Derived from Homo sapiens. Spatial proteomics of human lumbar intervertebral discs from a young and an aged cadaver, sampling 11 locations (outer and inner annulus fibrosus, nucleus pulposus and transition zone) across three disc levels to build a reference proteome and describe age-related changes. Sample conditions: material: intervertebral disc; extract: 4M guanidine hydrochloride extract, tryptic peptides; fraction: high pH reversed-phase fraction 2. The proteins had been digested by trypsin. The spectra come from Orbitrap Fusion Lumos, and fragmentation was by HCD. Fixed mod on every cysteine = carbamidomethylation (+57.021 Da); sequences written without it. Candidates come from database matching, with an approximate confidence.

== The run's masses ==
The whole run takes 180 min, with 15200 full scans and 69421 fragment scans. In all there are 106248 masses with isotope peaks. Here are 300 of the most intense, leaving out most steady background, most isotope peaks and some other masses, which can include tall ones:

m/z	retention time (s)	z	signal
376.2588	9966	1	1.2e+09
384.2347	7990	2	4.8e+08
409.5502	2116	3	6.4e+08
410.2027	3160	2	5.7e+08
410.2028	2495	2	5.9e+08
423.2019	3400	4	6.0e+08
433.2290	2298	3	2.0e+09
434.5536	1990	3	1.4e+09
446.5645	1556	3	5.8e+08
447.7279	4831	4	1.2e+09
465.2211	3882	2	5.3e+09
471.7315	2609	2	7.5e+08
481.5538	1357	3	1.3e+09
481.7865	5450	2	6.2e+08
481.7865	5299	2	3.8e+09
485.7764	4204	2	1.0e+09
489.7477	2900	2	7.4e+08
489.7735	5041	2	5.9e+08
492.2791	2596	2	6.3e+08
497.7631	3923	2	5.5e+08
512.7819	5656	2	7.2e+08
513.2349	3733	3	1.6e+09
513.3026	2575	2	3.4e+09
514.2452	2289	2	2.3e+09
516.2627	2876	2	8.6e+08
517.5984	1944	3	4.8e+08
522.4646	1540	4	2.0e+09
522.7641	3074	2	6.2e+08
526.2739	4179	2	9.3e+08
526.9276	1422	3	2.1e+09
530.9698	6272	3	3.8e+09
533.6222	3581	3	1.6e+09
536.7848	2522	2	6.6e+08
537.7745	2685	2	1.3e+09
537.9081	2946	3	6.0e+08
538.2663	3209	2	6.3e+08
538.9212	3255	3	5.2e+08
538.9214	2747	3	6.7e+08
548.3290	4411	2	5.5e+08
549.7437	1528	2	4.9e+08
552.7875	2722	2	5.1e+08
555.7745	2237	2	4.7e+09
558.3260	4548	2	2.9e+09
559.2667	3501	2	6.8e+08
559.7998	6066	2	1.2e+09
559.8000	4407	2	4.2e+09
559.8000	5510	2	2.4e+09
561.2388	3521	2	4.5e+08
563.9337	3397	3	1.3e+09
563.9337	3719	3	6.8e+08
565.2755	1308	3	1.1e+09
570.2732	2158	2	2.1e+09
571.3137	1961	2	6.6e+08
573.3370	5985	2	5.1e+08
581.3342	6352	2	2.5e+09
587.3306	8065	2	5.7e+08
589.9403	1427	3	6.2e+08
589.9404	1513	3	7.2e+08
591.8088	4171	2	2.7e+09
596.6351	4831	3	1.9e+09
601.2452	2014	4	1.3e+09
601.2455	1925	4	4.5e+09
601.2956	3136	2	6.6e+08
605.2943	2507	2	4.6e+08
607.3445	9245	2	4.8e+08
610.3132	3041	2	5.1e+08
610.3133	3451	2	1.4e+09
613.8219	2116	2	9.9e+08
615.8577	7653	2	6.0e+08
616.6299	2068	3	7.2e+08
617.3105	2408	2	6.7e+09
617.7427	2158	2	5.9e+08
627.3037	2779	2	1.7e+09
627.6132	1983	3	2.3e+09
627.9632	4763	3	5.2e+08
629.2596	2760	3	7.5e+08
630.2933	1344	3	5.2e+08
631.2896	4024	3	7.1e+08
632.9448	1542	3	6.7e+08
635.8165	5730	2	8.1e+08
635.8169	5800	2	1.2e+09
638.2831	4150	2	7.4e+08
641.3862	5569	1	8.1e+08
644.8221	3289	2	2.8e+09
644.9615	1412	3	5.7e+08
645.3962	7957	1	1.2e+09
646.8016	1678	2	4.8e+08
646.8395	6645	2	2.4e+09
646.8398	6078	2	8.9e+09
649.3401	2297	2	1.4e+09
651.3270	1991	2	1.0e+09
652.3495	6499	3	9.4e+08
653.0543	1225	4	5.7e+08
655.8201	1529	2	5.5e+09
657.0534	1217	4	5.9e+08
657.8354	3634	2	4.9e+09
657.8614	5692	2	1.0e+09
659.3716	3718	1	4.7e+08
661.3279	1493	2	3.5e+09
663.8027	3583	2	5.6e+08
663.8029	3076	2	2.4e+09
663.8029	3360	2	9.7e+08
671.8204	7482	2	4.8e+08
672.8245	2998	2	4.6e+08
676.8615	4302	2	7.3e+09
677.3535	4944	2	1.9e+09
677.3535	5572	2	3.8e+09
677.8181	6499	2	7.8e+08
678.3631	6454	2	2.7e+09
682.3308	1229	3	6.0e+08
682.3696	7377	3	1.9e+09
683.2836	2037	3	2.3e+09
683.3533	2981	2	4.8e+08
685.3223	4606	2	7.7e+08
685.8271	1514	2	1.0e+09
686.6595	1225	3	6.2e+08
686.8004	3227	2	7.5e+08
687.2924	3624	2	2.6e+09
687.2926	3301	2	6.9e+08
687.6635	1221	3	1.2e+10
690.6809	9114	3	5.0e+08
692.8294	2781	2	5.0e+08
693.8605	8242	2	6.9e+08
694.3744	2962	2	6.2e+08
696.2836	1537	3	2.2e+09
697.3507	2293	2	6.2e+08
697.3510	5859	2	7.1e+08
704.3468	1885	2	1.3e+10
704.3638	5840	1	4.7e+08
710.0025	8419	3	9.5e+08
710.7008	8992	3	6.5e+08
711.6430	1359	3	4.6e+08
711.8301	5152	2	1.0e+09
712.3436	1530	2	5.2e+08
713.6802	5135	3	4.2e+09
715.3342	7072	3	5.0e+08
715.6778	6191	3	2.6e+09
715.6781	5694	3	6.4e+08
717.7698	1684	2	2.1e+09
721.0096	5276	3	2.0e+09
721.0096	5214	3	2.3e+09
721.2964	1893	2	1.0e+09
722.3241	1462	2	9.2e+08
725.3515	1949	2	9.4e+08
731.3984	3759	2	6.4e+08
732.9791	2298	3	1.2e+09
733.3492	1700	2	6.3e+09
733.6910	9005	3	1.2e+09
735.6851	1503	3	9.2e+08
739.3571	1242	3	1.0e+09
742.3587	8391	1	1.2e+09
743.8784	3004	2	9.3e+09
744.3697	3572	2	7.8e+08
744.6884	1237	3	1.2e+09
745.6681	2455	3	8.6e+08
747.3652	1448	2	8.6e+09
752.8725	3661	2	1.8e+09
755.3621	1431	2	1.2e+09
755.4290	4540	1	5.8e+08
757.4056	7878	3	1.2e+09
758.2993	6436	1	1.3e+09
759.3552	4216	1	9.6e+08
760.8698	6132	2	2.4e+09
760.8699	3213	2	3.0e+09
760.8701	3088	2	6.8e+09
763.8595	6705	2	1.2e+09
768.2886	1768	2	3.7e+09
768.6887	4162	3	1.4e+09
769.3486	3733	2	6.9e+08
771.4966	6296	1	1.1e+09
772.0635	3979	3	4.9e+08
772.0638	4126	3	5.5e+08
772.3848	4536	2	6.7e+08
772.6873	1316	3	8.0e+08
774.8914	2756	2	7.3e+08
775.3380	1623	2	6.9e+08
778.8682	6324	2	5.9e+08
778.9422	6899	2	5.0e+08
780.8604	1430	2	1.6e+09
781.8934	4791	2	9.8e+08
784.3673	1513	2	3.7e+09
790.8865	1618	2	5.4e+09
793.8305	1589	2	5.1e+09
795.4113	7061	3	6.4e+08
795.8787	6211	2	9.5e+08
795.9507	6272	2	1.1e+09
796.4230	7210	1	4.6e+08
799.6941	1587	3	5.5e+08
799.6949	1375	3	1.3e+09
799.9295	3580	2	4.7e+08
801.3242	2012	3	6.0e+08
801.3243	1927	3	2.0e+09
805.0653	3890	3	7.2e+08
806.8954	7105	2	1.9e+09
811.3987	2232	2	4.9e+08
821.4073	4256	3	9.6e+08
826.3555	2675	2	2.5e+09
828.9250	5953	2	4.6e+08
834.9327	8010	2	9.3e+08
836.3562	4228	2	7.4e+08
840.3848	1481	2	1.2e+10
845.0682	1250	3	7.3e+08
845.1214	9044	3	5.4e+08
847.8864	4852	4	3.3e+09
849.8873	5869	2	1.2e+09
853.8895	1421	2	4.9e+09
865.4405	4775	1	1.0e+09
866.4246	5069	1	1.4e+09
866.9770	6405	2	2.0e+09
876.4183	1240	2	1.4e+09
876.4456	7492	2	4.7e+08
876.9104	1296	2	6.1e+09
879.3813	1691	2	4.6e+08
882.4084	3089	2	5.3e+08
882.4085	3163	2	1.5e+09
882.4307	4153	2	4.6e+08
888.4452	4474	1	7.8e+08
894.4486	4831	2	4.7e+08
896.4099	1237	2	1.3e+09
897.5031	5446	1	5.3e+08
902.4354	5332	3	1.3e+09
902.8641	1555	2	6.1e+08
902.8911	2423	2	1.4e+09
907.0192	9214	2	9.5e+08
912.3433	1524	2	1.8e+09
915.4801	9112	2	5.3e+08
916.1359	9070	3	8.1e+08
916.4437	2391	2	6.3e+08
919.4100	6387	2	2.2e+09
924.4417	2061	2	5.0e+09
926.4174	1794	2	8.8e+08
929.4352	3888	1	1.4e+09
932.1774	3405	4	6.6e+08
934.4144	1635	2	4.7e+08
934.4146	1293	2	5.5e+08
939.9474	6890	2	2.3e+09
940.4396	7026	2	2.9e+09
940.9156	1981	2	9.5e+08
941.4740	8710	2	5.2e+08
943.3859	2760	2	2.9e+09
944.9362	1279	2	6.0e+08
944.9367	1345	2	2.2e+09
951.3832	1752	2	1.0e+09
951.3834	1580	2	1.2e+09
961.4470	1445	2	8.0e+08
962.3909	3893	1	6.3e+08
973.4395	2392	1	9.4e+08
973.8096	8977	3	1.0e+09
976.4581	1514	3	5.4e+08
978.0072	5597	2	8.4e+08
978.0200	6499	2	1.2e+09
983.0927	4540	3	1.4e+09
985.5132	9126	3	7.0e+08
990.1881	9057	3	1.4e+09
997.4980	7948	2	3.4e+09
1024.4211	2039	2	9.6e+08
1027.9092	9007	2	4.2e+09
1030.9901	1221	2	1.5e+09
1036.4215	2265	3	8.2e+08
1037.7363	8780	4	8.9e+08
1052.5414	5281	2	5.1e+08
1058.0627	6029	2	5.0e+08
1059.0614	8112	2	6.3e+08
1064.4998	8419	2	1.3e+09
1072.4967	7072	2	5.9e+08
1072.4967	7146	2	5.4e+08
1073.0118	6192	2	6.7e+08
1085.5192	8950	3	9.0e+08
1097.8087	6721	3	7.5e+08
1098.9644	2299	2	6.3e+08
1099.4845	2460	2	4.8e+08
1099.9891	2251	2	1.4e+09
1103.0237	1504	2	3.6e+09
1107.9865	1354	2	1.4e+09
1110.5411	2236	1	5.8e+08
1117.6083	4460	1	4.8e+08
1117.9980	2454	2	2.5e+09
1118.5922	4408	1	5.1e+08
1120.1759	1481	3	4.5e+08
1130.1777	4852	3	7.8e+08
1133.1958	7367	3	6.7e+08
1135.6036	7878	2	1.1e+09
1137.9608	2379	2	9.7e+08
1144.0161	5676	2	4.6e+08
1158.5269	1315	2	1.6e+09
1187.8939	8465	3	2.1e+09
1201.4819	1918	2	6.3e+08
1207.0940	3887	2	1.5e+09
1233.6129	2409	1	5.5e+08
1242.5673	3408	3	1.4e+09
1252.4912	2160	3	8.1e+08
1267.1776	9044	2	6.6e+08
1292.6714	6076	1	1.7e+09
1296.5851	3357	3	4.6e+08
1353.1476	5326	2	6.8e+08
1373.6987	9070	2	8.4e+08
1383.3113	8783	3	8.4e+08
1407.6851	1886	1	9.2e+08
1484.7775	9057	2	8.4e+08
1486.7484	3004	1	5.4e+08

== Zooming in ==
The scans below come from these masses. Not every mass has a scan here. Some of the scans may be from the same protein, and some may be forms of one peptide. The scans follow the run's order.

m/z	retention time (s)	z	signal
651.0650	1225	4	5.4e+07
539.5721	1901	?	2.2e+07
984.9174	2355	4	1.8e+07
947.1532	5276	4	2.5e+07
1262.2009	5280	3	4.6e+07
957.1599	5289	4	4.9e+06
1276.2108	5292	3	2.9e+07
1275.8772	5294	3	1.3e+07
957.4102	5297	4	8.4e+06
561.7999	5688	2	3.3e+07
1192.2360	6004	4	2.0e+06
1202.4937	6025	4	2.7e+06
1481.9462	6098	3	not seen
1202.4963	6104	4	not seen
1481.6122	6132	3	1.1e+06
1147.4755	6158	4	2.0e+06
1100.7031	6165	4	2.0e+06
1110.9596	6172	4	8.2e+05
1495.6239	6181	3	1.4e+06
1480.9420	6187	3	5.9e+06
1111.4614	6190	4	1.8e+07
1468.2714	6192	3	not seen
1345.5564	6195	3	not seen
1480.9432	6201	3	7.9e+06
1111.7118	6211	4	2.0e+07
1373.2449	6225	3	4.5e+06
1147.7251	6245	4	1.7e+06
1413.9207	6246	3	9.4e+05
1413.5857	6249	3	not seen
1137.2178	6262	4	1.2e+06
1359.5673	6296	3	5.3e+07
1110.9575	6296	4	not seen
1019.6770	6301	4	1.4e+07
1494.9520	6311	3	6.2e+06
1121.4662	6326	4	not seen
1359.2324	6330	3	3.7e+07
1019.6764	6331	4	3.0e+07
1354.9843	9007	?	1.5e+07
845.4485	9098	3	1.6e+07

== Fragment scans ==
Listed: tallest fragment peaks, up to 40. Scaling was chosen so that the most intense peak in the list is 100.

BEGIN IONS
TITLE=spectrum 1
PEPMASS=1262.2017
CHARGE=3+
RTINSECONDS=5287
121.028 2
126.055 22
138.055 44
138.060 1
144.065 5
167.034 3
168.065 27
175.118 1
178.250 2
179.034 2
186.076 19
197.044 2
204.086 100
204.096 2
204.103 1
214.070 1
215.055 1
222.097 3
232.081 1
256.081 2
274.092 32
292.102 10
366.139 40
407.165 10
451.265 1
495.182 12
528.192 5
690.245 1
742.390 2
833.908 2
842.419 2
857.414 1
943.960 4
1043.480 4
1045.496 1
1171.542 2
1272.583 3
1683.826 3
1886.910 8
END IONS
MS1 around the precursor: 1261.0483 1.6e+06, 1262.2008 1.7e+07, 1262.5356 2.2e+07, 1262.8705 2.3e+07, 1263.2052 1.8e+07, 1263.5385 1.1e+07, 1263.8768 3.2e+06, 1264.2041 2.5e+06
Marked peaks: 138.055 (oxonium HexNAc fragment) | 144.065 (oxonium HexNAc fragment) | 168.065 (oxonium HexNAc-2H2O) | 175.118 (y1+) | 186.076 (oxonium HexNAc-H2O) | 204.086 (oxonium HexNAc) | 274.092 (oxonium NeuAc-H2O) | 292.102 (oxonium NeuAc) | 366.139 (oxonium HexHexNAc) | 451.265 (y3+) | 528.192 (oxonium Hex2HexNAc) | 742.390 (y5+) | 842.419 (Y0++) | 857.414 (y6+) | 943.960 (Y1++) | 1043.480 (y8+) | 1045.496 (Y2++) | 1171.542 (y9+) | 1272.583 (y10+) | 1683.826 (Y0+) | 1886.910 (Y1+)
Candidate peptides:
1) LANLTQGEDQYYLR, glycosylated (about 2101 Da of glycan, composition uncertain): 90%

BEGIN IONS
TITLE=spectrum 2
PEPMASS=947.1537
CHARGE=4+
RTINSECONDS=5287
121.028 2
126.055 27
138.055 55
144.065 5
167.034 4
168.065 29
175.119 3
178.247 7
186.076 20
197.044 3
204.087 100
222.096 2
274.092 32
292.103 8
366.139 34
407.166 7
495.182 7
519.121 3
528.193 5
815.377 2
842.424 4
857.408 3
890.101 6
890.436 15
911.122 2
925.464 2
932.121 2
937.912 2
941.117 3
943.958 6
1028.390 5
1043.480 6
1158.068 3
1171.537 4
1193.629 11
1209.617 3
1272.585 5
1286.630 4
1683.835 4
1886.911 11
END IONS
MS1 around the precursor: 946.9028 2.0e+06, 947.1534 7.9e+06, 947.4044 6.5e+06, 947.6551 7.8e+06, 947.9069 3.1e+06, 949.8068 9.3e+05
Marked peaks: 138.055 (oxonium HexNAc fragment) | 144.065 (oxonium HexNAc fragment) | 168.065 (oxonium HexNAc-2H2O) | 175.119 (y1+) | 186.076 (oxonium HexNAc-H2O) | 204.087 (oxonium HexNAc) | 366.139 (oxonium HexHexNAc) | 528.193 (oxonium Hex2HexNAc) | 842.424 (Y0++) | 857.408 (y6+) | 943.958 (Y1++) | 1043.480 (y8+) | 1171.537 (y9+) | 1272.585 (y10+) | 1683.835 (Y0+) | 1886.911 (Y1+)
Candidate peptides:
1) LANLTQGEDQYYLR, glycosylated (about 2102 Da of glycan, composition uncertain): 90%

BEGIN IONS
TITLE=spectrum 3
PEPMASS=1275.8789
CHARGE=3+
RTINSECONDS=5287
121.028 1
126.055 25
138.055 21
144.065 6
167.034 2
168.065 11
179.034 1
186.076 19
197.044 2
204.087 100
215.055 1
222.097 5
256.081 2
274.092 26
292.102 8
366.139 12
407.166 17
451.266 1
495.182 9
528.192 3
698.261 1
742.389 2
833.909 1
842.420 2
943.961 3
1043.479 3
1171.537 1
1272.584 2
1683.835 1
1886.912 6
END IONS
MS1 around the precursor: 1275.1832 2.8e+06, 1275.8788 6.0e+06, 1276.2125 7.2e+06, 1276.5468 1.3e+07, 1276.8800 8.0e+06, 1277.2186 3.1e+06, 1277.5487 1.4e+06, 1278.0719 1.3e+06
Marked peaks: 138.055 (oxonium HexNAc fragment) | 144.065 (oxonium HexNAc fragment) | 168.065 (oxonium HexNAc-2H2O) | 186.076 (oxonium HexNAc-H2O) | 204.087 (oxonium HexNAc) | 274.092 (oxonium NeuAc-H2O) | 292.102 (oxonium NeuAc) | 366.139 (oxonium HexHexNAc) | 451.266 (y3+) | 528.192 (oxonium Hex2HexNAc) | 742.389 (y5+) | 842.420 (Y0++) | 943.961 (Y1++) | 1043.479 (y8+) | 1171.537 (y9+) | 1272.584 (y10+) | 1683.835 (Y0+) | 1886.912 (Y1+)
Candidate peptides:
1) LANLTQGEDQYYLR with an N-glycan of about 2142 Da, composition not settled: 90%

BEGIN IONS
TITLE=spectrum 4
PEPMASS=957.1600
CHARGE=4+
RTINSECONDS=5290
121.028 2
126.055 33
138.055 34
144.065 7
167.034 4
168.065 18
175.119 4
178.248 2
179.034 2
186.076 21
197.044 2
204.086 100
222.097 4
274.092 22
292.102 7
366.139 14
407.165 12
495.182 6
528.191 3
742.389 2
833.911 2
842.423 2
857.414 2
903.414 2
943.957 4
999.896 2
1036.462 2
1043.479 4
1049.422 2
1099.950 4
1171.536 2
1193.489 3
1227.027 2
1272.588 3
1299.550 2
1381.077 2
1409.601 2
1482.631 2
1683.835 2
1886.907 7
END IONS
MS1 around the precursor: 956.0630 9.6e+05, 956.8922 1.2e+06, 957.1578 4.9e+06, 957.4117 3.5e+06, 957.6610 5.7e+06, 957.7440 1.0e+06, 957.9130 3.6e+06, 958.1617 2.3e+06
Marked peaks: 138.055 (oxonium HexNAc fragment) | 144.065 (oxonium HexNAc fragment) | 168.065 (oxonium HexNAc-2H2O) | 175.119 (y1+) | 186.076 (oxonium HexNAc-H2O) | 204.086 (oxonium HexNAc) | 274.092 (oxonium NeuAc-H2O) | 292.102 (oxonium NeuAc) | 366.139 (oxonium HexHexNAc) | 528.191 (oxonium Hex2HexNAc) | 742.389 (y5+) | 842.423 (Y0++) | 857.414 (y6+) | 943.957 (Y1++) | 1043.479 (y8+) | 1171.536 (y9+) | 1272.588 (y10+) | 1683.835 (Y0+) | 1886.907 (Y1+)
Candidate peptides:
1) LANLTQGEDQYYLR with an N-glycan of about 2142 Da, composition not settled: 90%

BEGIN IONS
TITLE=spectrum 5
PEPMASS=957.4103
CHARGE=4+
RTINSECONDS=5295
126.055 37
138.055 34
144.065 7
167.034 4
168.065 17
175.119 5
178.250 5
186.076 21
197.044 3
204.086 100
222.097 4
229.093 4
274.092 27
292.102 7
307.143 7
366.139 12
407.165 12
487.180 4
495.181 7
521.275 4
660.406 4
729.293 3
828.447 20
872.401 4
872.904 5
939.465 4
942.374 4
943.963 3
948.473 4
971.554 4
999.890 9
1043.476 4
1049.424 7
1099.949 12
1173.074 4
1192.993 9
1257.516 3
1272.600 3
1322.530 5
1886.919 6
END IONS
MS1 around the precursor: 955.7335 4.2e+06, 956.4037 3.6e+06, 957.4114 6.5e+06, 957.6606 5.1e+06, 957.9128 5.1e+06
Marked peaks: -
Candidate peptides: no peptide assigned

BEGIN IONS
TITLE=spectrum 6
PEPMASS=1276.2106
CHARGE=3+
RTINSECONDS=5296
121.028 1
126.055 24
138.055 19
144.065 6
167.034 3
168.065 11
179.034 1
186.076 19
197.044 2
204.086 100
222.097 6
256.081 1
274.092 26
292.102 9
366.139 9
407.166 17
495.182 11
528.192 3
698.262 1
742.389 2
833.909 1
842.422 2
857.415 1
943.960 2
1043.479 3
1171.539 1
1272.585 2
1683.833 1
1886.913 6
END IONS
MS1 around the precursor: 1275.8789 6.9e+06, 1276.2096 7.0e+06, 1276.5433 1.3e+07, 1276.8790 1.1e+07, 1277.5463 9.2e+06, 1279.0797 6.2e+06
Marked peaks: 138.055 (oxonium HexNAc fragment) | 144.065 (oxonium HexNAc fragment) | 168.065 (oxonium HexNAc-2H2O) | 186.076 (oxonium HexNAc-H2O) | 204.086 (oxonium HexNAc) | 366.139 (oxonium HexHexNAc) | 528.192 (oxonium Hex2HexNAc) | 742.389 (y5+) | 842.422 (Y0++) | 857.415 (y6+) | 943.960 (Y1++) | 1043.479 (y8+) | 1171.539 (y9+) | 1272.585 (y10+) | 1683.833 (Y0+) | 1886.913 (Y1+)
Candidate peptides:
1) LANLTQGEDQYYLR carrying about 2143 Da of N-glycan of unsettled composition: 90%

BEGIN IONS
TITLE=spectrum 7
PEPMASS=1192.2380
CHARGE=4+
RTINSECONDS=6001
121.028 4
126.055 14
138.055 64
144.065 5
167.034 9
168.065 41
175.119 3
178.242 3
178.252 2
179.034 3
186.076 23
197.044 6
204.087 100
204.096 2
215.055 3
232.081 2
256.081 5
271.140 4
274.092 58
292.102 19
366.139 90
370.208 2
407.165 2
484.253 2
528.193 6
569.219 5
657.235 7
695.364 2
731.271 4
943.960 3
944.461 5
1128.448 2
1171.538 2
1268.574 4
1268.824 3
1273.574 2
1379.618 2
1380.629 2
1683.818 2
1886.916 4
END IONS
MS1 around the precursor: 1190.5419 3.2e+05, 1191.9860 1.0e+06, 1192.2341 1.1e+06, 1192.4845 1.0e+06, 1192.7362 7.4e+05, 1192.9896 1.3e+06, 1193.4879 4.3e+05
Marked peaks: -
Candidate peptides: none found

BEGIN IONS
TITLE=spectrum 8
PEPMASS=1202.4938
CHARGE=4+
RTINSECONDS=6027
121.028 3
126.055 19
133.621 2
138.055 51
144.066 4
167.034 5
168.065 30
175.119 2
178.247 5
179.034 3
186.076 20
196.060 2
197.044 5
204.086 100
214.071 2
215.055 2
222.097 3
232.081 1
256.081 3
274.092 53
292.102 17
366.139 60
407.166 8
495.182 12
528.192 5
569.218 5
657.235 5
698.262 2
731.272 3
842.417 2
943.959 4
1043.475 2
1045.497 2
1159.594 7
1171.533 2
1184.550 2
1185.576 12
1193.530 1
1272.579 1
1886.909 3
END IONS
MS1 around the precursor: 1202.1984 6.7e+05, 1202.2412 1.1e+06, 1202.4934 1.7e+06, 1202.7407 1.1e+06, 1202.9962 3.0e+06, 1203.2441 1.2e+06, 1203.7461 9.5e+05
Marked peaks: 138.055 (oxonium HexNAc fragment) | 144.066 (oxonium HexNAc fragment) | 168.065 (oxonium HexNAc-2H2O) | 175.119 (y1+) | 186.076 (oxonium HexNAc-H2O) | 204.086 (oxonium HexNAc) | 274.092 (oxonium NeuAc-H2O) | 292.102 (oxonium NeuAc) | 366.139 (oxonium HexHexNAc) | 528.192 (oxonium Hex2HexNAc) | 657.235 (oxonium HexHexNAcNeuAc) | 842.417 (Y0++) | 943.959 (Y1++) | 1043.475 (y8+) | 1045.497 (Y2++) | 1171.533 (y9+) | 1272.579 (y10+) | 1886.909 (Y1+)
Candidate peptides:
1) LANLTQGEDQYYLR, glycosylated (about 3123 Da of glycan, composition uncertain): 90%

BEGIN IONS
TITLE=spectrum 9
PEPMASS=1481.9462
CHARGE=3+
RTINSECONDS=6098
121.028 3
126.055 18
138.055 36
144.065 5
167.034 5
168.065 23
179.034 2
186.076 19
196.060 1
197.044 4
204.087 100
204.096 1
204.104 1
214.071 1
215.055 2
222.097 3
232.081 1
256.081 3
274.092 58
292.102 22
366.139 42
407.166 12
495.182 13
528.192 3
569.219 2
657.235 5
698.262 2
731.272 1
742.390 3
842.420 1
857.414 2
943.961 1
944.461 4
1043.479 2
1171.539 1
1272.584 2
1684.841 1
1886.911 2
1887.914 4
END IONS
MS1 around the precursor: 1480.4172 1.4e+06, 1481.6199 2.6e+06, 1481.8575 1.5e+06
Marked peaks: 138.055 (oxonium HexNAc fragment) | 144.065 (oxonium HexNAc fragment) | 168.065 (oxonium HexNAc-2H2O) | 186.076 (oxonium HexNAc-H2O) | 204.087 (oxonium HexNAc) | 274.092 (oxonium NeuAc-H2O) | 292.102 (oxonium NeuAc) | 366.139 (oxonium HexHexNAc) | 528.192 (oxonium Hex2HexNAc) | 657.235 (oxonium HexHexNAcNeuAc) | 742.390 (y5+) | 842.420 (Y0++) | 857.414 (y6+) | 943.961 (Y1++) | 1043.479 (y8+) | 1171.539 (y9+) | 1272.584 (y10+) | 1886.911 (Y1+) | 1887.914 (Y1+ M+1)
Candidate peptides:
1) LANLTQGEDQYYLR with an N-glycan of about 2758 Da, composition not settled, taking the precursor as the M+2 isotope peak: 90%

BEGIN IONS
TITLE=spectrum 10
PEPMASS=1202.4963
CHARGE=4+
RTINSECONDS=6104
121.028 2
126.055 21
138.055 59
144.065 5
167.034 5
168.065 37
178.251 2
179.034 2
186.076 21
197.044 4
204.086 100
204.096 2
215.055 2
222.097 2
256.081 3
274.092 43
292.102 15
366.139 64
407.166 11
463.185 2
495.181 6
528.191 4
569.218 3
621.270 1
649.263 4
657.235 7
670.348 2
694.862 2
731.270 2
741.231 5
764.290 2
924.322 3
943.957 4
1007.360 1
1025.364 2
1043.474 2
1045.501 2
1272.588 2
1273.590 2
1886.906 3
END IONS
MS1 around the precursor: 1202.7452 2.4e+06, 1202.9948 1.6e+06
Marked peaks: -
Candidate peptides: unidentified

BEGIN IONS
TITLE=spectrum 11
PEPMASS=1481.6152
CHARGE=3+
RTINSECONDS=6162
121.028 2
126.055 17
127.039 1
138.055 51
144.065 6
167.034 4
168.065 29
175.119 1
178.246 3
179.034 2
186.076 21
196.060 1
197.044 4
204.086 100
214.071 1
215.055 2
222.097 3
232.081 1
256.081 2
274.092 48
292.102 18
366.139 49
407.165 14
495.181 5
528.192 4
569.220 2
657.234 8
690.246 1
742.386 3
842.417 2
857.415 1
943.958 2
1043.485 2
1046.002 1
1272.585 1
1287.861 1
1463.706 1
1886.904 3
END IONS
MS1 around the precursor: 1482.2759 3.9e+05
Marked peaks: 138.055 (oxonium HexNAc fragment) | 144.065 (oxonium HexNAc fragment) | 168.065 (oxonium HexNAc-2H2O) | 175.119 (y1+) | 186.076 (oxonium HexNAc-H2O) | 204.086 (oxonium HexNAc) | 274.092 (oxonium NeuAc-H2O) | 292.102 (oxonium NeuAc) | 366.139 (oxonium HexHexNAc) | 528.192 (oxonium Hex2HexNAc) | 657.234 (oxonium HexHexNAcNeuAc) | 742.386 (y5+) | 842.417 (Y0++) | 857.415 (y6+) | 943.958 (Y1++) | 1043.485 (y8+) | 1272.585 (y10+) | 1886.904 (Y1+)
Candidate peptides:
1) LANLTQGEDQYYLR carrying about 2758 Da of N-glycan of unsettled composition, taking the precursor as the M+1 isotope peak: 90%

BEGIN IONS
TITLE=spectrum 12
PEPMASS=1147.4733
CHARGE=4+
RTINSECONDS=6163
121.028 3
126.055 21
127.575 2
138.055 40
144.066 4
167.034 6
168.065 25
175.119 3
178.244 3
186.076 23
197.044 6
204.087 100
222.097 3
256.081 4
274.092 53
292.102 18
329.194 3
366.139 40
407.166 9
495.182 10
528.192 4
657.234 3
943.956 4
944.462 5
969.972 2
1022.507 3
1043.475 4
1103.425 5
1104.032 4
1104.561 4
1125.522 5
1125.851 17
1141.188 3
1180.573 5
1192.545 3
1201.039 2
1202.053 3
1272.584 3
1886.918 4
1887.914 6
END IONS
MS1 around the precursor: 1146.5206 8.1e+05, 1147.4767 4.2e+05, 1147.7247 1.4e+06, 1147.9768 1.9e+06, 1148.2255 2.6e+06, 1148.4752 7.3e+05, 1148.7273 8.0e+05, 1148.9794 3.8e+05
Marked peaks: -
Candidate peptides: unidentified

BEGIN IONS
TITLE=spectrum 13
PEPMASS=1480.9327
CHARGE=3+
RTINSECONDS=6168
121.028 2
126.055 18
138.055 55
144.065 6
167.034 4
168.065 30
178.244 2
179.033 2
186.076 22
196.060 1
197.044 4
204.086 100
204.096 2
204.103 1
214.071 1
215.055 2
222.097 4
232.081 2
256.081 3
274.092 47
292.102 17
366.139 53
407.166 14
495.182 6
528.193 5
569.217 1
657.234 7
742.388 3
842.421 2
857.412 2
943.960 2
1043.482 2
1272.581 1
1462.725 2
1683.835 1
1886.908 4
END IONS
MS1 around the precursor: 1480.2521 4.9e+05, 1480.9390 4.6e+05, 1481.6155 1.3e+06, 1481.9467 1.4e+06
Marked peaks: 138.055 (oxonium HexNAc fragment) | 144.065 (oxonium HexNAc fragment) | 168.065 (oxonium HexNAc-2H2O) | 186.076 (oxonium HexNAc-H2O) | 204.086 (oxonium HexNAc) | 274.092 (oxonium NeuAc-H2O) | 292.102 (oxonium NeuAc) | 366.139 (oxonium HexHexNAc) | 528.193 (oxonium Hex2HexNAc) | 657.234 (oxonium HexHexNAcNeuAc) | 742.388 (y5+) | 842.421 (Y0++) | 857.412 (y6+) | 943.960 (Y1++) | 1043.482 (y8+) | 1272.581 (y10+) | 1683.835 (Y0+) | 1886.908 (Y1+)
Candidate peptides:
1) LANLTQGEDQYYLR plus an N-glycan near 2757 Da; its composition is open: 90%

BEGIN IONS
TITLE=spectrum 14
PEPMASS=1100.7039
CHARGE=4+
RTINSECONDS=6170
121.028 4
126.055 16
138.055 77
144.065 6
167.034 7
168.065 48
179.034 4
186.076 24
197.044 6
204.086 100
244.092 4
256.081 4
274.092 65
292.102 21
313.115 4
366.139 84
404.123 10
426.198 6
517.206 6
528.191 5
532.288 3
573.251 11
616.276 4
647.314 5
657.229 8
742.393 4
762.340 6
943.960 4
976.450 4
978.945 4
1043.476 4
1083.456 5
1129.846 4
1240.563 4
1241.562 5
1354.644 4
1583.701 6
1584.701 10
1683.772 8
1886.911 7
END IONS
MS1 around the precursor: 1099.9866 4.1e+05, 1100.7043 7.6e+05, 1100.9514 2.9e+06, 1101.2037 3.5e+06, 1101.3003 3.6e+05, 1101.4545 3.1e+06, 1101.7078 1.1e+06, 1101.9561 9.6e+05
Marked peaks: -
Candidate peptides: no peptide assigned

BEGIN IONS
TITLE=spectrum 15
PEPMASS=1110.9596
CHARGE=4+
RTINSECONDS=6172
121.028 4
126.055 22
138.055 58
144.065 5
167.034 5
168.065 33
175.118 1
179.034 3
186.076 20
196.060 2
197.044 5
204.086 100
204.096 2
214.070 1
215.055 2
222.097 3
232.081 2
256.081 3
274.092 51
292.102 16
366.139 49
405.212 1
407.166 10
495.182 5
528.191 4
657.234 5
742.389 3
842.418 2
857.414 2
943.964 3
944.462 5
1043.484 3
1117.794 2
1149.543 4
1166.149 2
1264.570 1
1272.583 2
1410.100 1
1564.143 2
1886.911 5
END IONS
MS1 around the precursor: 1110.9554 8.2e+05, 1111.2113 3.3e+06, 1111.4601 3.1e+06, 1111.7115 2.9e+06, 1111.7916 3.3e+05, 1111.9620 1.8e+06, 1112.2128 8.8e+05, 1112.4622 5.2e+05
Marked peaks: 138.055 (oxonium HexNAc fragment) | 144.065 (oxonium HexNAc fragment) | 168.065 (oxonium HexNAc-2H2O) | 175.118 (y1+) | 186.076 (oxonium HexNAc-H2O) | 204.086 (oxonium HexNAc) | 274.092 (oxonium NeuAc-H2O) | 292.102 (oxonium NeuAc) | 366.139 (oxonium HexHexNAc) | 528.191 (oxonium Hex2HexNAc) | 657.234 (oxonium HexHexNAcNeuAc) | 742.389 (y5+) | 842.418 (Y0++) | 857.414 (y6+) | 943.964 (Y1++) | 944.462 (Y1++ M+1) | 1043.484 (y8+) | 1272.583 (y10+) | 1886.911 (Y1+)
Candidate peptides:
1) LANLTQGEDQYYLR, glycosylated (about 2757 Da of glycan, composition uncertain): 90%

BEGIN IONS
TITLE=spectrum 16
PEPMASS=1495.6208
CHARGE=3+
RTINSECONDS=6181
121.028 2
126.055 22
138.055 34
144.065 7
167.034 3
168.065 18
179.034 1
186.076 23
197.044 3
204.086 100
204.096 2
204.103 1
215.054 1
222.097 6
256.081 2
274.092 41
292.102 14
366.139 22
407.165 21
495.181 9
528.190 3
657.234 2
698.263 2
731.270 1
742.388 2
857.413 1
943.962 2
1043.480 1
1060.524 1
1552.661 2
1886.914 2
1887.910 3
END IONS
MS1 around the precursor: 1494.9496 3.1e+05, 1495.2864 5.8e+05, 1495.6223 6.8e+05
Marked peaks: -
Candidate peptides: none found

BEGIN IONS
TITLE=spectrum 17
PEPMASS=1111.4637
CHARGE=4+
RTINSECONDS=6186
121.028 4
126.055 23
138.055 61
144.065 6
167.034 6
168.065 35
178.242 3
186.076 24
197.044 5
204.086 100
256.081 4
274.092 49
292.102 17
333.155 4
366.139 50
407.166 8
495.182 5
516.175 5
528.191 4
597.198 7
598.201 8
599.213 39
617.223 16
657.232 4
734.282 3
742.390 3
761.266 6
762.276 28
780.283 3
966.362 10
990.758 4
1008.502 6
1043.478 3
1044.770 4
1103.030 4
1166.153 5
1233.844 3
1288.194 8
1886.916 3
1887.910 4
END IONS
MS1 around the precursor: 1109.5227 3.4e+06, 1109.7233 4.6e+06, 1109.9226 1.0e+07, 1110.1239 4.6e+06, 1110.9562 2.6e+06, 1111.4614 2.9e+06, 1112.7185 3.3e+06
Marked peaks: -
Candidate peptides: no confident match

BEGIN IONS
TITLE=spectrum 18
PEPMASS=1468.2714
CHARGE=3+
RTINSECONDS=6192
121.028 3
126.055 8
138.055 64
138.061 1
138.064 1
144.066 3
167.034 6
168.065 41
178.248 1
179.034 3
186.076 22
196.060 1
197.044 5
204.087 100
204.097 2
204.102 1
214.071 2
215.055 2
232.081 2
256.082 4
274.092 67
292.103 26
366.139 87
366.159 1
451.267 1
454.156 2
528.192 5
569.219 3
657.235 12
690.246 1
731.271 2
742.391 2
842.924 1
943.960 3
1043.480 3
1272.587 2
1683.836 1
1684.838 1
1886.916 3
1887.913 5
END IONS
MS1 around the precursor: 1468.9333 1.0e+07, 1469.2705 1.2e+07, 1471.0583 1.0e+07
Marked peaks: 138.055 (oxonium HexNAc fragment) | 144.066 (oxonium HexNAc fragment) | 168.065 (oxonium HexNAc-2H2O) | 186.076 (oxonium HexNAc-H2O) | 204.087 (oxonium HexNAc) | 366.139 (oxonium HexHexNAc) | 451.267 (y3+) | 528.192 (oxonium Hex2HexNAc) | 742.391 (y5+) | 943.960 (Y1++) | 1043.480 (y8+) | 1272.587 (y10+) | 1683.836 (Y0+) | 1684.838 (Y0+ M+1) | 1886.916 (Y1+) | 1887.913 (Y1+ M+1)
Candidate peptides:
1) LANLTQGEDQYYLR, glycosylated (about 2718 Da of glycan, composition uncertain), taking the precursor as the M+1 isotope peak: 90%

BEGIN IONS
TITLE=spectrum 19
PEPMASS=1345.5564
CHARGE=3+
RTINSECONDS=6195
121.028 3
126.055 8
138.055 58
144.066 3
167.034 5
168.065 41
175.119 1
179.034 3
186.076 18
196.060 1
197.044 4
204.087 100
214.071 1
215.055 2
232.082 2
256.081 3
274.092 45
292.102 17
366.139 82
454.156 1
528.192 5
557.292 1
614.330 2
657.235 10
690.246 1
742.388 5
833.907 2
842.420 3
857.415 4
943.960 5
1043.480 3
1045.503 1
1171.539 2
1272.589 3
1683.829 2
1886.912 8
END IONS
Marked peaks: 138.055 (oxonium HexNAc fragment) | 144.066 (oxonium HexNAc fragment) | 168.065 (oxonium HexNAc-2H2O) | 175.119 (y1+) | 186.076 (oxonium HexNAc-H2O) | 204.087 (oxonium HexNAc) | 366.139 (oxonium HexHexNAc) | 528.192 (oxonium Hex2HexNAc) | 614.330 (y4+) | 742.388 (y5+) | 842.420 (Y0++) | 857.415 (y6+) | 943.960 (Y1++) | 1043.480 (y8+) | 1045.503 (Y2++) | 1171.539 (y9+) | 1272.589 (y10+) | 1683.829 (Y0+) | 1886.912 (Y1+)
Candidate peptides:
1) LANLTQGEDQYYLR plus an N-glycan near 2351 Da; its composition is open: 90%

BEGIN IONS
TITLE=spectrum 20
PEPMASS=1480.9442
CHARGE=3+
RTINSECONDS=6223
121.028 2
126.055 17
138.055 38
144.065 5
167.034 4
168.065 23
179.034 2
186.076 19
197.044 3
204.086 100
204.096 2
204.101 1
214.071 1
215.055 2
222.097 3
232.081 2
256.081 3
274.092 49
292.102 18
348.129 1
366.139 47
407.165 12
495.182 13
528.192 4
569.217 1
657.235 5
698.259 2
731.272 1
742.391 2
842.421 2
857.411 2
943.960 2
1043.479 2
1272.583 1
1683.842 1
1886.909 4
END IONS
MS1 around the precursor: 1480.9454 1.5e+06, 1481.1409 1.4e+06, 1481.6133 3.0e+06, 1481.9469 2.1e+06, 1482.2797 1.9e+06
Marked peaks: 138.055 (oxonium HexNAc fragment) | 144.065 (oxonium HexNAc fragment) | 168.065 (oxonium HexNAc-2H2O) | 186.076 (oxonium HexNAc-H2O) | 204.086 (oxonium HexNAc) | 274.092 (oxonium NeuAc-H2O) | 292.102 (oxonium NeuAc) | 366.139 (oxonium HexHexNAc) | 528.192 (oxonium Hex2HexNAc) | 657.235 (oxonium HexHexNAcNeuAc) | 742.391 (y5+) | 842.421 (Y0++) | 857.411 (y6+) | 943.960 (Y1++) | 1043.479 (y8+) | 1272.583 (y10+) | 1683.842 (Y0+) | 1886.909 (Y1+)
Candidate peptides:
1) LANLTQGEDQYYLR carrying about 2757 Da of N-glycan of unsettled composition: 90%

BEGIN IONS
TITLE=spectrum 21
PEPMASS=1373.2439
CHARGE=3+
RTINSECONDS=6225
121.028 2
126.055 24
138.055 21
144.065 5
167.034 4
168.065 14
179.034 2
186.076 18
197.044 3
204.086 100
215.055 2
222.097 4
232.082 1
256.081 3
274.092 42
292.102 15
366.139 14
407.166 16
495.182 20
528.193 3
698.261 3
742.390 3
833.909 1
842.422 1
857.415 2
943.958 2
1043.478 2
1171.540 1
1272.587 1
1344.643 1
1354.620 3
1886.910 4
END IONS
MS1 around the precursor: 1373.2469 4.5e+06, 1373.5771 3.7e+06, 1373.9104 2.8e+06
Marked peaks: 138.055 (oxonium HexNAc fragment) | 144.065 (oxonium HexNAc fragment) | 168.065 (oxonium HexNAc-2H2O) | 186.076 (oxonium HexNAc-H2O) | 204.086 (oxonium HexNAc) | 274.092 (oxonium NeuAc-H2O) | 292.102 (oxonium NeuAc) | 366.139 (oxonium HexHexNAc) | 528.193 (oxonium Hex2HexNAc) | 742.390 (y5+) | 842.422 (Y0++) | 857.415 (y6+) | 943.958 (Y1++) | 1043.478 (y8+) | 1171.540 (y9+) | 1272.587 (y10+) | 1886.910 (Y1+)
Candidate peptides:
1) LANLTQGEDQYYLR with an N-glycan of about 2434 Da, composition not settled: 90%

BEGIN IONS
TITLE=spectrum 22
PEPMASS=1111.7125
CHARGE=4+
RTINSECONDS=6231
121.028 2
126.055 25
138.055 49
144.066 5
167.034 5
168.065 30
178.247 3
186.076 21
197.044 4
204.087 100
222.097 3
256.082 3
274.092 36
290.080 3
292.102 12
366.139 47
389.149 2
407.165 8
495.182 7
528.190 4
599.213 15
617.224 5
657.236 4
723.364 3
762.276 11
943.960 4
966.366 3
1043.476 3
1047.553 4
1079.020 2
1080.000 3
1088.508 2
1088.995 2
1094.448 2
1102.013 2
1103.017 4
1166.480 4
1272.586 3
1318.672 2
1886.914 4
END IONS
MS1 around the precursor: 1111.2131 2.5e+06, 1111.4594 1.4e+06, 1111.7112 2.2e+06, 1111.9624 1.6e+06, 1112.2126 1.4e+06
Marked peaks: -
Candidate peptides: not identified

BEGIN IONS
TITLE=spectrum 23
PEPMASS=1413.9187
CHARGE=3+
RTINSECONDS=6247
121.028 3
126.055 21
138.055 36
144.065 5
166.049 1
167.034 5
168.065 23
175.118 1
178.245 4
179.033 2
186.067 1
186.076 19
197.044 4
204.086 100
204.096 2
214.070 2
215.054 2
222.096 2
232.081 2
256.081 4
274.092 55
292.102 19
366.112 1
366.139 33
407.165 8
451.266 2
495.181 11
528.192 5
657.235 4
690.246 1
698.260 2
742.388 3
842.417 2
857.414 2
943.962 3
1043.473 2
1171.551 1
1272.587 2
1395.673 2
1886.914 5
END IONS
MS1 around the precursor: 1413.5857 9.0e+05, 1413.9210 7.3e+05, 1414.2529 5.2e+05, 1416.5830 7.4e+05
Marked peaks: 138.055 (oxonium HexNAc fragment) | 144.065 (oxonium HexNAc fragment) | 168.065 (oxonium HexNAc-2H2O) | 175.118 (y1+) | 186.076 (oxonium HexNAc-H2O) | 204.086 (oxonium HexNAc) | 366.139 (oxonium HexHexNAc) | 451.266 (y3+) | 528.192 (oxonium Hex2HexNAc) | 742.388 (y5+) | 842.417 (Y0++) | 857.414 (y6+) | 943.962 (Y1++) | 1043.473 (y8+) | 1272.587 (y10+) | 1886.914 (Y1+)
Candidate peptides:
1) LANLTQGEDQYYLR, glycosylated (about 2556 Da of glycan, composition uncertain): 90%

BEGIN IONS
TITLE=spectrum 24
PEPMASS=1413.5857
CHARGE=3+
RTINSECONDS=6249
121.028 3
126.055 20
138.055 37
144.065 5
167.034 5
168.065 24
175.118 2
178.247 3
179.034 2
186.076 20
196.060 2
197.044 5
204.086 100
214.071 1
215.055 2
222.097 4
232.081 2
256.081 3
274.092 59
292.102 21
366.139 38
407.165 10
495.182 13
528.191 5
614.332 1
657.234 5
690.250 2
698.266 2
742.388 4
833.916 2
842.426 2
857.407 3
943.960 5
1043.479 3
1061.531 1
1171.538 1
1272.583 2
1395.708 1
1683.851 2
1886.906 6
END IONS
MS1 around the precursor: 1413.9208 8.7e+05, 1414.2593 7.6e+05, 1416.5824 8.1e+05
Marked peaks: 138.055 (oxonium HexNAc fragment) | 144.065 (oxonium HexNAc fragment) | 168.065 (oxonium HexNAc-2H2O) | 175.118 (y1+) | 186.076 (oxonium HexNAc-H2O) | 204.086 (oxonium HexNAc) | 274.092 (oxonium NeuAc-H2O) | 292.102 (oxonium NeuAc) | 366.139 (oxonium HexHexNAc) | 528.191 (oxonium Hex2HexNAc) | 614.332 (y4+) | 657.234 (oxonium HexHexNAcNeuAc) | 742.388 (y5+) | 842.426 (Y0++) | 857.407 (y6+) | 943.960 (Y1++) | 1043.479 (y8+) | 1171.538 (y9+) | 1272.583 (y10+) | 1886.906 (Y1+)
Candidate peptides:
1) LANLTQGEDQYYLR carrying about 2555 Da of N-glycan of unsettled composition: 90%

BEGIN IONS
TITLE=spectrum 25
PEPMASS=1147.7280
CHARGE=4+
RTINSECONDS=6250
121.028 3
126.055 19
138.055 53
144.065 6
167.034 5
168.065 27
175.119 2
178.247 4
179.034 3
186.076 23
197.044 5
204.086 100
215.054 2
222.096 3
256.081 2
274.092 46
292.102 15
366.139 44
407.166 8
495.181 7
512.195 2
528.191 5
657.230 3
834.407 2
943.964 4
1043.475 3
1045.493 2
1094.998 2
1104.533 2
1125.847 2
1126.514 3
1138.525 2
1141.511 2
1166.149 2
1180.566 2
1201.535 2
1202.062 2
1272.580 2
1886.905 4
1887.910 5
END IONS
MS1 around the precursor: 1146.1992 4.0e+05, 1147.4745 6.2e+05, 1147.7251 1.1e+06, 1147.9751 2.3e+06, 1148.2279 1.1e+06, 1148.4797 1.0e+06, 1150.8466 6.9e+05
Marked peaks: 138.055 (oxonium HexNAc fragment) | 144.065 (oxonium HexNAc fragment) | 168.065 (oxonium HexNAc-2H2O) | 175.119 (y1+) | 186.076 (oxonium HexNAc-H2O) | 204.086 (oxonium HexNAc) | 274.092 (oxonium NeuAc-H2O) | 292.102 (oxonium NeuAc) | 366.139 (oxonium HexHexNAc) | 512.195 (oxonium HexHexNAcFuc) | 528.191 (oxonium Hex2HexNAc) | 657.230 (oxonium HexHexNAcNeuAc) | 943.964 (Y1++) | 1043.475 (y8+) | 1045.493 (Y2++) | 1126.514 (Y3++) | 1272.580 (y10+) | 1886.905 (Y1+) | 1887.910 (Y1+ M+1)
Candidate peptides:
1) LANLTQGEDQYYLR plus an N-glycan near 2903 Da; its composition is open, taking the precursor as the M+1 isotope peak: 90%

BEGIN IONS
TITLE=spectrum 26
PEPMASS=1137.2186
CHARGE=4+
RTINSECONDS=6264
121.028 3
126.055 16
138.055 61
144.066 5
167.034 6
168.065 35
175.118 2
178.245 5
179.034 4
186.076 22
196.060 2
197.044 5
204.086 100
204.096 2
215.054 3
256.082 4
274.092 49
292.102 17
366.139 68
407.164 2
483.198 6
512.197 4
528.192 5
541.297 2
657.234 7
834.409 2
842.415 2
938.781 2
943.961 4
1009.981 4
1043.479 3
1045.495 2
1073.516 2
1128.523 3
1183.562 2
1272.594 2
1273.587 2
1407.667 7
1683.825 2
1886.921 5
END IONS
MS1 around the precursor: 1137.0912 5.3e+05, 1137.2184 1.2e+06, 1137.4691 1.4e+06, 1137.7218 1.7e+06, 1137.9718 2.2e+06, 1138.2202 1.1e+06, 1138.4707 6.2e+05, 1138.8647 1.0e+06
Marked peaks: 138.055 (oxonium HexNAc fragment) | 144.066 (oxonium HexNAc fragment) | 168.065 (oxonium HexNAc-2H2O) | 175.118 (y1+) | 186.076 (oxonium HexNAc-H2O) | 204.086 (oxonium HexNAc) | 274.092 (oxonium NeuAc-H2O) | 292.102 (oxonium NeuAc) | 366.139 (oxonium HexHexNAc) | 512.197 (oxonium HexHexNAcFuc) | 528.192 (oxonium Hex2HexNAc) | 657.234 (oxonium HexHexNAcNeuAc) | 842.415 (Y0++) | 943.961 (Y1++) | 1043.479 (y8+) | 1045.495 (Y2++) | 1272.594 (y10+) | 1273.587 (y10+ M+1) | 1683.825 (Y0+) | 1886.921 (Y1+)
Candidate peptides:
1) LANLTQGEDQYYLR plus an N-glycan near 2862 Da; its composition is open: 90%

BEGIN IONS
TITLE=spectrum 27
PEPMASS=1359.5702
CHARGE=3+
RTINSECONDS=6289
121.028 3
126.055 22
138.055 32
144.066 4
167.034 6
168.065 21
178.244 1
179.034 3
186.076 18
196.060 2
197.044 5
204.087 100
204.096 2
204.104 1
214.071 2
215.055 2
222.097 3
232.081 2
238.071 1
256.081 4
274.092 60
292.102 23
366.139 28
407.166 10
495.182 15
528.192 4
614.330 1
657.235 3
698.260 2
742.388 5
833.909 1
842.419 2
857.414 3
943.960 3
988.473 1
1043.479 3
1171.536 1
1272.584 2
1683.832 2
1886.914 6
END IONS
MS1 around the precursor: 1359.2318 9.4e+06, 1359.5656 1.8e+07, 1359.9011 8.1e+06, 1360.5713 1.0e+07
Marked peaks: 138.055 (oxonium HexNAc fragment) | 144.066 (oxonium HexNAc fragment) | 168.065 (oxonium HexNAc-2H2O) | 186.076 (oxonium HexNAc-H2O) | 204.087 (oxonium HexNAc) | 274.092 (oxonium NeuAc-H2O) | 292.102 (oxonium NeuAc) | 366.139 (oxonium HexHexNAc) | 528.192 (oxonium Hex2HexNAc) | 614.330 (y4+) | 657.235 (oxonium HexHexNAcNeuAc) | 742.388 (y5+) | 842.419 (Y0++) | 857.414 (y6+) | 943.960 (Y1++) | 1043.479 (y8+) | 1171.536 (y9+) | 1272.584 (y10+) | 1683.832 (Y0+) | 1886.914 (Y1+)
Candidate peptides:
1) LANLTQGEDQYYLR plus an N-glycan near 2393 Da; its composition is open: 90%

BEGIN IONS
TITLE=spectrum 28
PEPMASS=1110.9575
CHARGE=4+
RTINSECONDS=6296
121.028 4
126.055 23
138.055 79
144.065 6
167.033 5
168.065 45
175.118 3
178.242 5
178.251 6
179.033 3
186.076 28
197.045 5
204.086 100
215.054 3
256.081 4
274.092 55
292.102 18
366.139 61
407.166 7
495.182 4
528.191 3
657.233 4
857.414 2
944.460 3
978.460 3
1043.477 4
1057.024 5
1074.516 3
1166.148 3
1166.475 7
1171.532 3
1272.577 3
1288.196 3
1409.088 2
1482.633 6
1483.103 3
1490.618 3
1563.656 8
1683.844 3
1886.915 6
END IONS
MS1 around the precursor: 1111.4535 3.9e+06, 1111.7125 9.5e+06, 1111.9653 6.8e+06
Marked peaks: 138.055 (oxonium HexNAc fragment) | 144.065 (oxonium HexNAc fragment) | 168.065 (oxonium HexNAc-2H2O) | 175.118 (y1+) | 186.076 (oxonium HexNAc-H2O) | 204.086 (oxonium HexNAc) | 274.092 (oxonium NeuAc-H2O) | 292.102 (oxonium NeuAc) | 366.139 (oxonium HexHexNAc) | 528.191 (oxonium Hex2HexNAc) | 657.233 (oxonium HexHexNAcNeuAc) | 857.414 (y6+) | 1043.477 (y8+) | 1171.532 (y9+) | 1272.577 (y10+) | 1683.844 (Y0+) | 1886.915 (Y1+)
Candidate peptides:
1) LANLTQGEDQYYLR plus an N-glycan near 2757 Da; its composition is open: 90%

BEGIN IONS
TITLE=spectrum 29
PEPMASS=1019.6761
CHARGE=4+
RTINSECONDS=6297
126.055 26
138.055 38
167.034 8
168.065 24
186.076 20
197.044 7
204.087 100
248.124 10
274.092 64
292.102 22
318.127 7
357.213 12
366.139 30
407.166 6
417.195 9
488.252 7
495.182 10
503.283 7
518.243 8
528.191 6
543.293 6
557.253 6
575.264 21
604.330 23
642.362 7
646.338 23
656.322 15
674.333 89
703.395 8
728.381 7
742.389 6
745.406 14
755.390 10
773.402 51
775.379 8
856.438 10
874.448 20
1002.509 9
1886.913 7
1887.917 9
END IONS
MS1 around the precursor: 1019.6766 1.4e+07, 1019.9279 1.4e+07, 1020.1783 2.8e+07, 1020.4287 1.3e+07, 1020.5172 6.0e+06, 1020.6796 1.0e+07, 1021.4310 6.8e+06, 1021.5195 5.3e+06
Marked peaks: -
Candidate peptides: unassigned

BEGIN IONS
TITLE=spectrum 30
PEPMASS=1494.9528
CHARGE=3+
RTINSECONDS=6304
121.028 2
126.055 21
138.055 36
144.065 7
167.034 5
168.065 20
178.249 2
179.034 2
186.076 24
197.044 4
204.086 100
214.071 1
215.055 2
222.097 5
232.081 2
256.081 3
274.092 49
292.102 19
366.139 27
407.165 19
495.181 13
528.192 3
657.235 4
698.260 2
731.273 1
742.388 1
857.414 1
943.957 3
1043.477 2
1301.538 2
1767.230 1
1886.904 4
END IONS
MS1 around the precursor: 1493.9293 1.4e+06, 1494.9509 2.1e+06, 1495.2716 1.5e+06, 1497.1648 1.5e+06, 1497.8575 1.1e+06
Marked peaks: -
Candidate peptides: unknown

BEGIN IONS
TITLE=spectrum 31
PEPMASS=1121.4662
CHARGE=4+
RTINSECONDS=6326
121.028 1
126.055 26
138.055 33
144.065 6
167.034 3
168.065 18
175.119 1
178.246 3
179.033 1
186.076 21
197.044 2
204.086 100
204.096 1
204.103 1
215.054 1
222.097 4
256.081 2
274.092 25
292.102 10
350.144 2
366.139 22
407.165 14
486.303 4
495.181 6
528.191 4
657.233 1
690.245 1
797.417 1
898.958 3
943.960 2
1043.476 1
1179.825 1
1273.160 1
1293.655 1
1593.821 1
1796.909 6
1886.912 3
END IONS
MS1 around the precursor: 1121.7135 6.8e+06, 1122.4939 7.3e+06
Marked peaks: -
Candidate peptides: none found

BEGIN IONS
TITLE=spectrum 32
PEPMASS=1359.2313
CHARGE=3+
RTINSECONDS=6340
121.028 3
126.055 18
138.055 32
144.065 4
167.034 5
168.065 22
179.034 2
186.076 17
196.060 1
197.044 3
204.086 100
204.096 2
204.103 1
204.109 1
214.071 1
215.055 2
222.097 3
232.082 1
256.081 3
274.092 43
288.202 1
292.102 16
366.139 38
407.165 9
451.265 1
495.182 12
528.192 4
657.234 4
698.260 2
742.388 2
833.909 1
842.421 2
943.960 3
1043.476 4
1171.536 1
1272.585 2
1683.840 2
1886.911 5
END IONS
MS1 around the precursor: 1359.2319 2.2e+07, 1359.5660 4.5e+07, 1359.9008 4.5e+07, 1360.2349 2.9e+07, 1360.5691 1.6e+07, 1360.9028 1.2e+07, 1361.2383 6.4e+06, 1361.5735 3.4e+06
Marked peaks: 138.055 (oxonium HexNAc fragment) | 144.065 (oxonium HexNAc fragment) | 168.065 (oxonium HexNAc-2H2O) | 186.076 (oxonium HexNAc-H2O) | 204.086 (oxonium HexNAc) | 274.092 (oxonium NeuAc-H2O) | 288.202 (y2+) | 292.102 (oxonium NeuAc) | 366.139 (oxonium HexHexNAc) | 451.265 (y3+) | 528.192 (oxonium Hex2HexNAc) | 657.234 (oxonium HexHexNAcNeuAc) | 742.388 (y5+) | 842.421 (Y0++) | 943.960 (Y1++) | 1043.476 (y8+) | 1171.536 (y9+) | 1272.585 (y10+) | 1683.840 (Y0+) | 1886.911 (Y1+)
Candidate peptides:
1) LANLTQGEDQYYLR carrying about 2392 Da of N-glycan of unsettled composition: 90%

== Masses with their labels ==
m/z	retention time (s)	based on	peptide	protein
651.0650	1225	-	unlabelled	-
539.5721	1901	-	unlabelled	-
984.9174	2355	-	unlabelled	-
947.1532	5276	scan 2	LANLTQGEDQYYLR, glycosylated (about 2102 Da of glycan, composition uncertain)	CLU
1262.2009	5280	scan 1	LANLTQGEDQYYLR with an N-glycan of about 2101 Da, composition not settled	CLU
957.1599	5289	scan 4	LANLTQGEDQYYLR, glycosylated (about 2142 Da of glycan, composition uncertain)	CLU
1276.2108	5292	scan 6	LANLTQGEDQYYLR plus an N-glycan near 2143 Da; its composition is open	CLU
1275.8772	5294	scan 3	LANLTQGEDQYYLR with an N-glycan of about 2142 Da, composition not settled	CLU
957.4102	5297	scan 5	unlabelled	-
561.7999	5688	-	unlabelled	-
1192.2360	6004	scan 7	unlabelled	-
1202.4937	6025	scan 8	LANLTQGEDQYYLR carrying about 3123 Da of N-glycan of unsettled composition	CLU
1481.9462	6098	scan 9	LANLTQGEDQYYLR, glycosylated (about 2758 Da of glycan, composition uncertain), taking the precursor as the M+2 isotope peak	CLU
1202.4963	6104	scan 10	unlabelled	-
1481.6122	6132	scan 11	LANLTQGEDQYYLR with an N-glycan of about 2758 Da, composition not settled, taking the precursor as the M+1 isotope peak	CLU
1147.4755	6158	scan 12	unlabelled	-
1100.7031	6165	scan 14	unlabelled	-
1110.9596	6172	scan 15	LANLTQGEDQYYLR plus an N-glycan near 2757 Da; its composition is open	CLU
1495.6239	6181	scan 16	unlabelled	-
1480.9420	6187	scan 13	LANLTQGEDQYYLR with an N-glycan of about 2757 Da, composition not settled	CLU
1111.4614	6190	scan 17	unlabelled	-
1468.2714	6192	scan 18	LANLTQGEDQYYLR carrying about 2718 Da of N-glycan of unsettled composition, taking the precursor as the M+1 isotope peak	CLU
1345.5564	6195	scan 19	LANLTQGEDQYYLR with an N-glycan of about 2351 Da, composition not settled	CLU
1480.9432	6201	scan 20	LANLTQGEDQYYLR plus an N-glycan near 2757 Da; its composition is open	CLU
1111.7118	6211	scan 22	unlabelled	-
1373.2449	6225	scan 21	LANLTQGEDQYYLR carrying about 2434 Da of N-glycan of unsettled composition	CLU
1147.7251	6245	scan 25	LANLTQGEDQYYLR carrying about 2903 Da of N-glycan of unsettled composition, taking the precursor as the M+1 isotope peak	CLU
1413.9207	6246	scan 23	LANLTQGEDQYYLR carrying about 2556 Da of N-glycan of unsettled composition	CLU
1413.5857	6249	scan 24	LANLTQGEDQYYLR carrying about 2555 Da of N-glycan of unsettled composition	CLU
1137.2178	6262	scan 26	LANLTQGEDQYYLR, glycosylated (about 2862 Da of glycan, composition uncertain)	CLU
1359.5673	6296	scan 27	LANLTQGEDQYYLR plus an N-glycan near 2393 Da; its composition is open	CLU
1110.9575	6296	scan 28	LANLTQGEDQYYLR, glycosylated (about 2757 Da of glycan, composition uncertain)	CLU
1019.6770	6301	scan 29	unlabelled	-
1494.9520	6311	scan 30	unlabelled	-
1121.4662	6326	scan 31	unlabelled	-
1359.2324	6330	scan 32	LANLTQGEDQYYLR, glycosylated (about 2392 Da of glycan, composition uncertain)	CLU
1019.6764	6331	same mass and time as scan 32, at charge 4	LANLTQGEDQYYLR, glycosylated (about 2392 Da of glycan, composition uncertain)	CLU
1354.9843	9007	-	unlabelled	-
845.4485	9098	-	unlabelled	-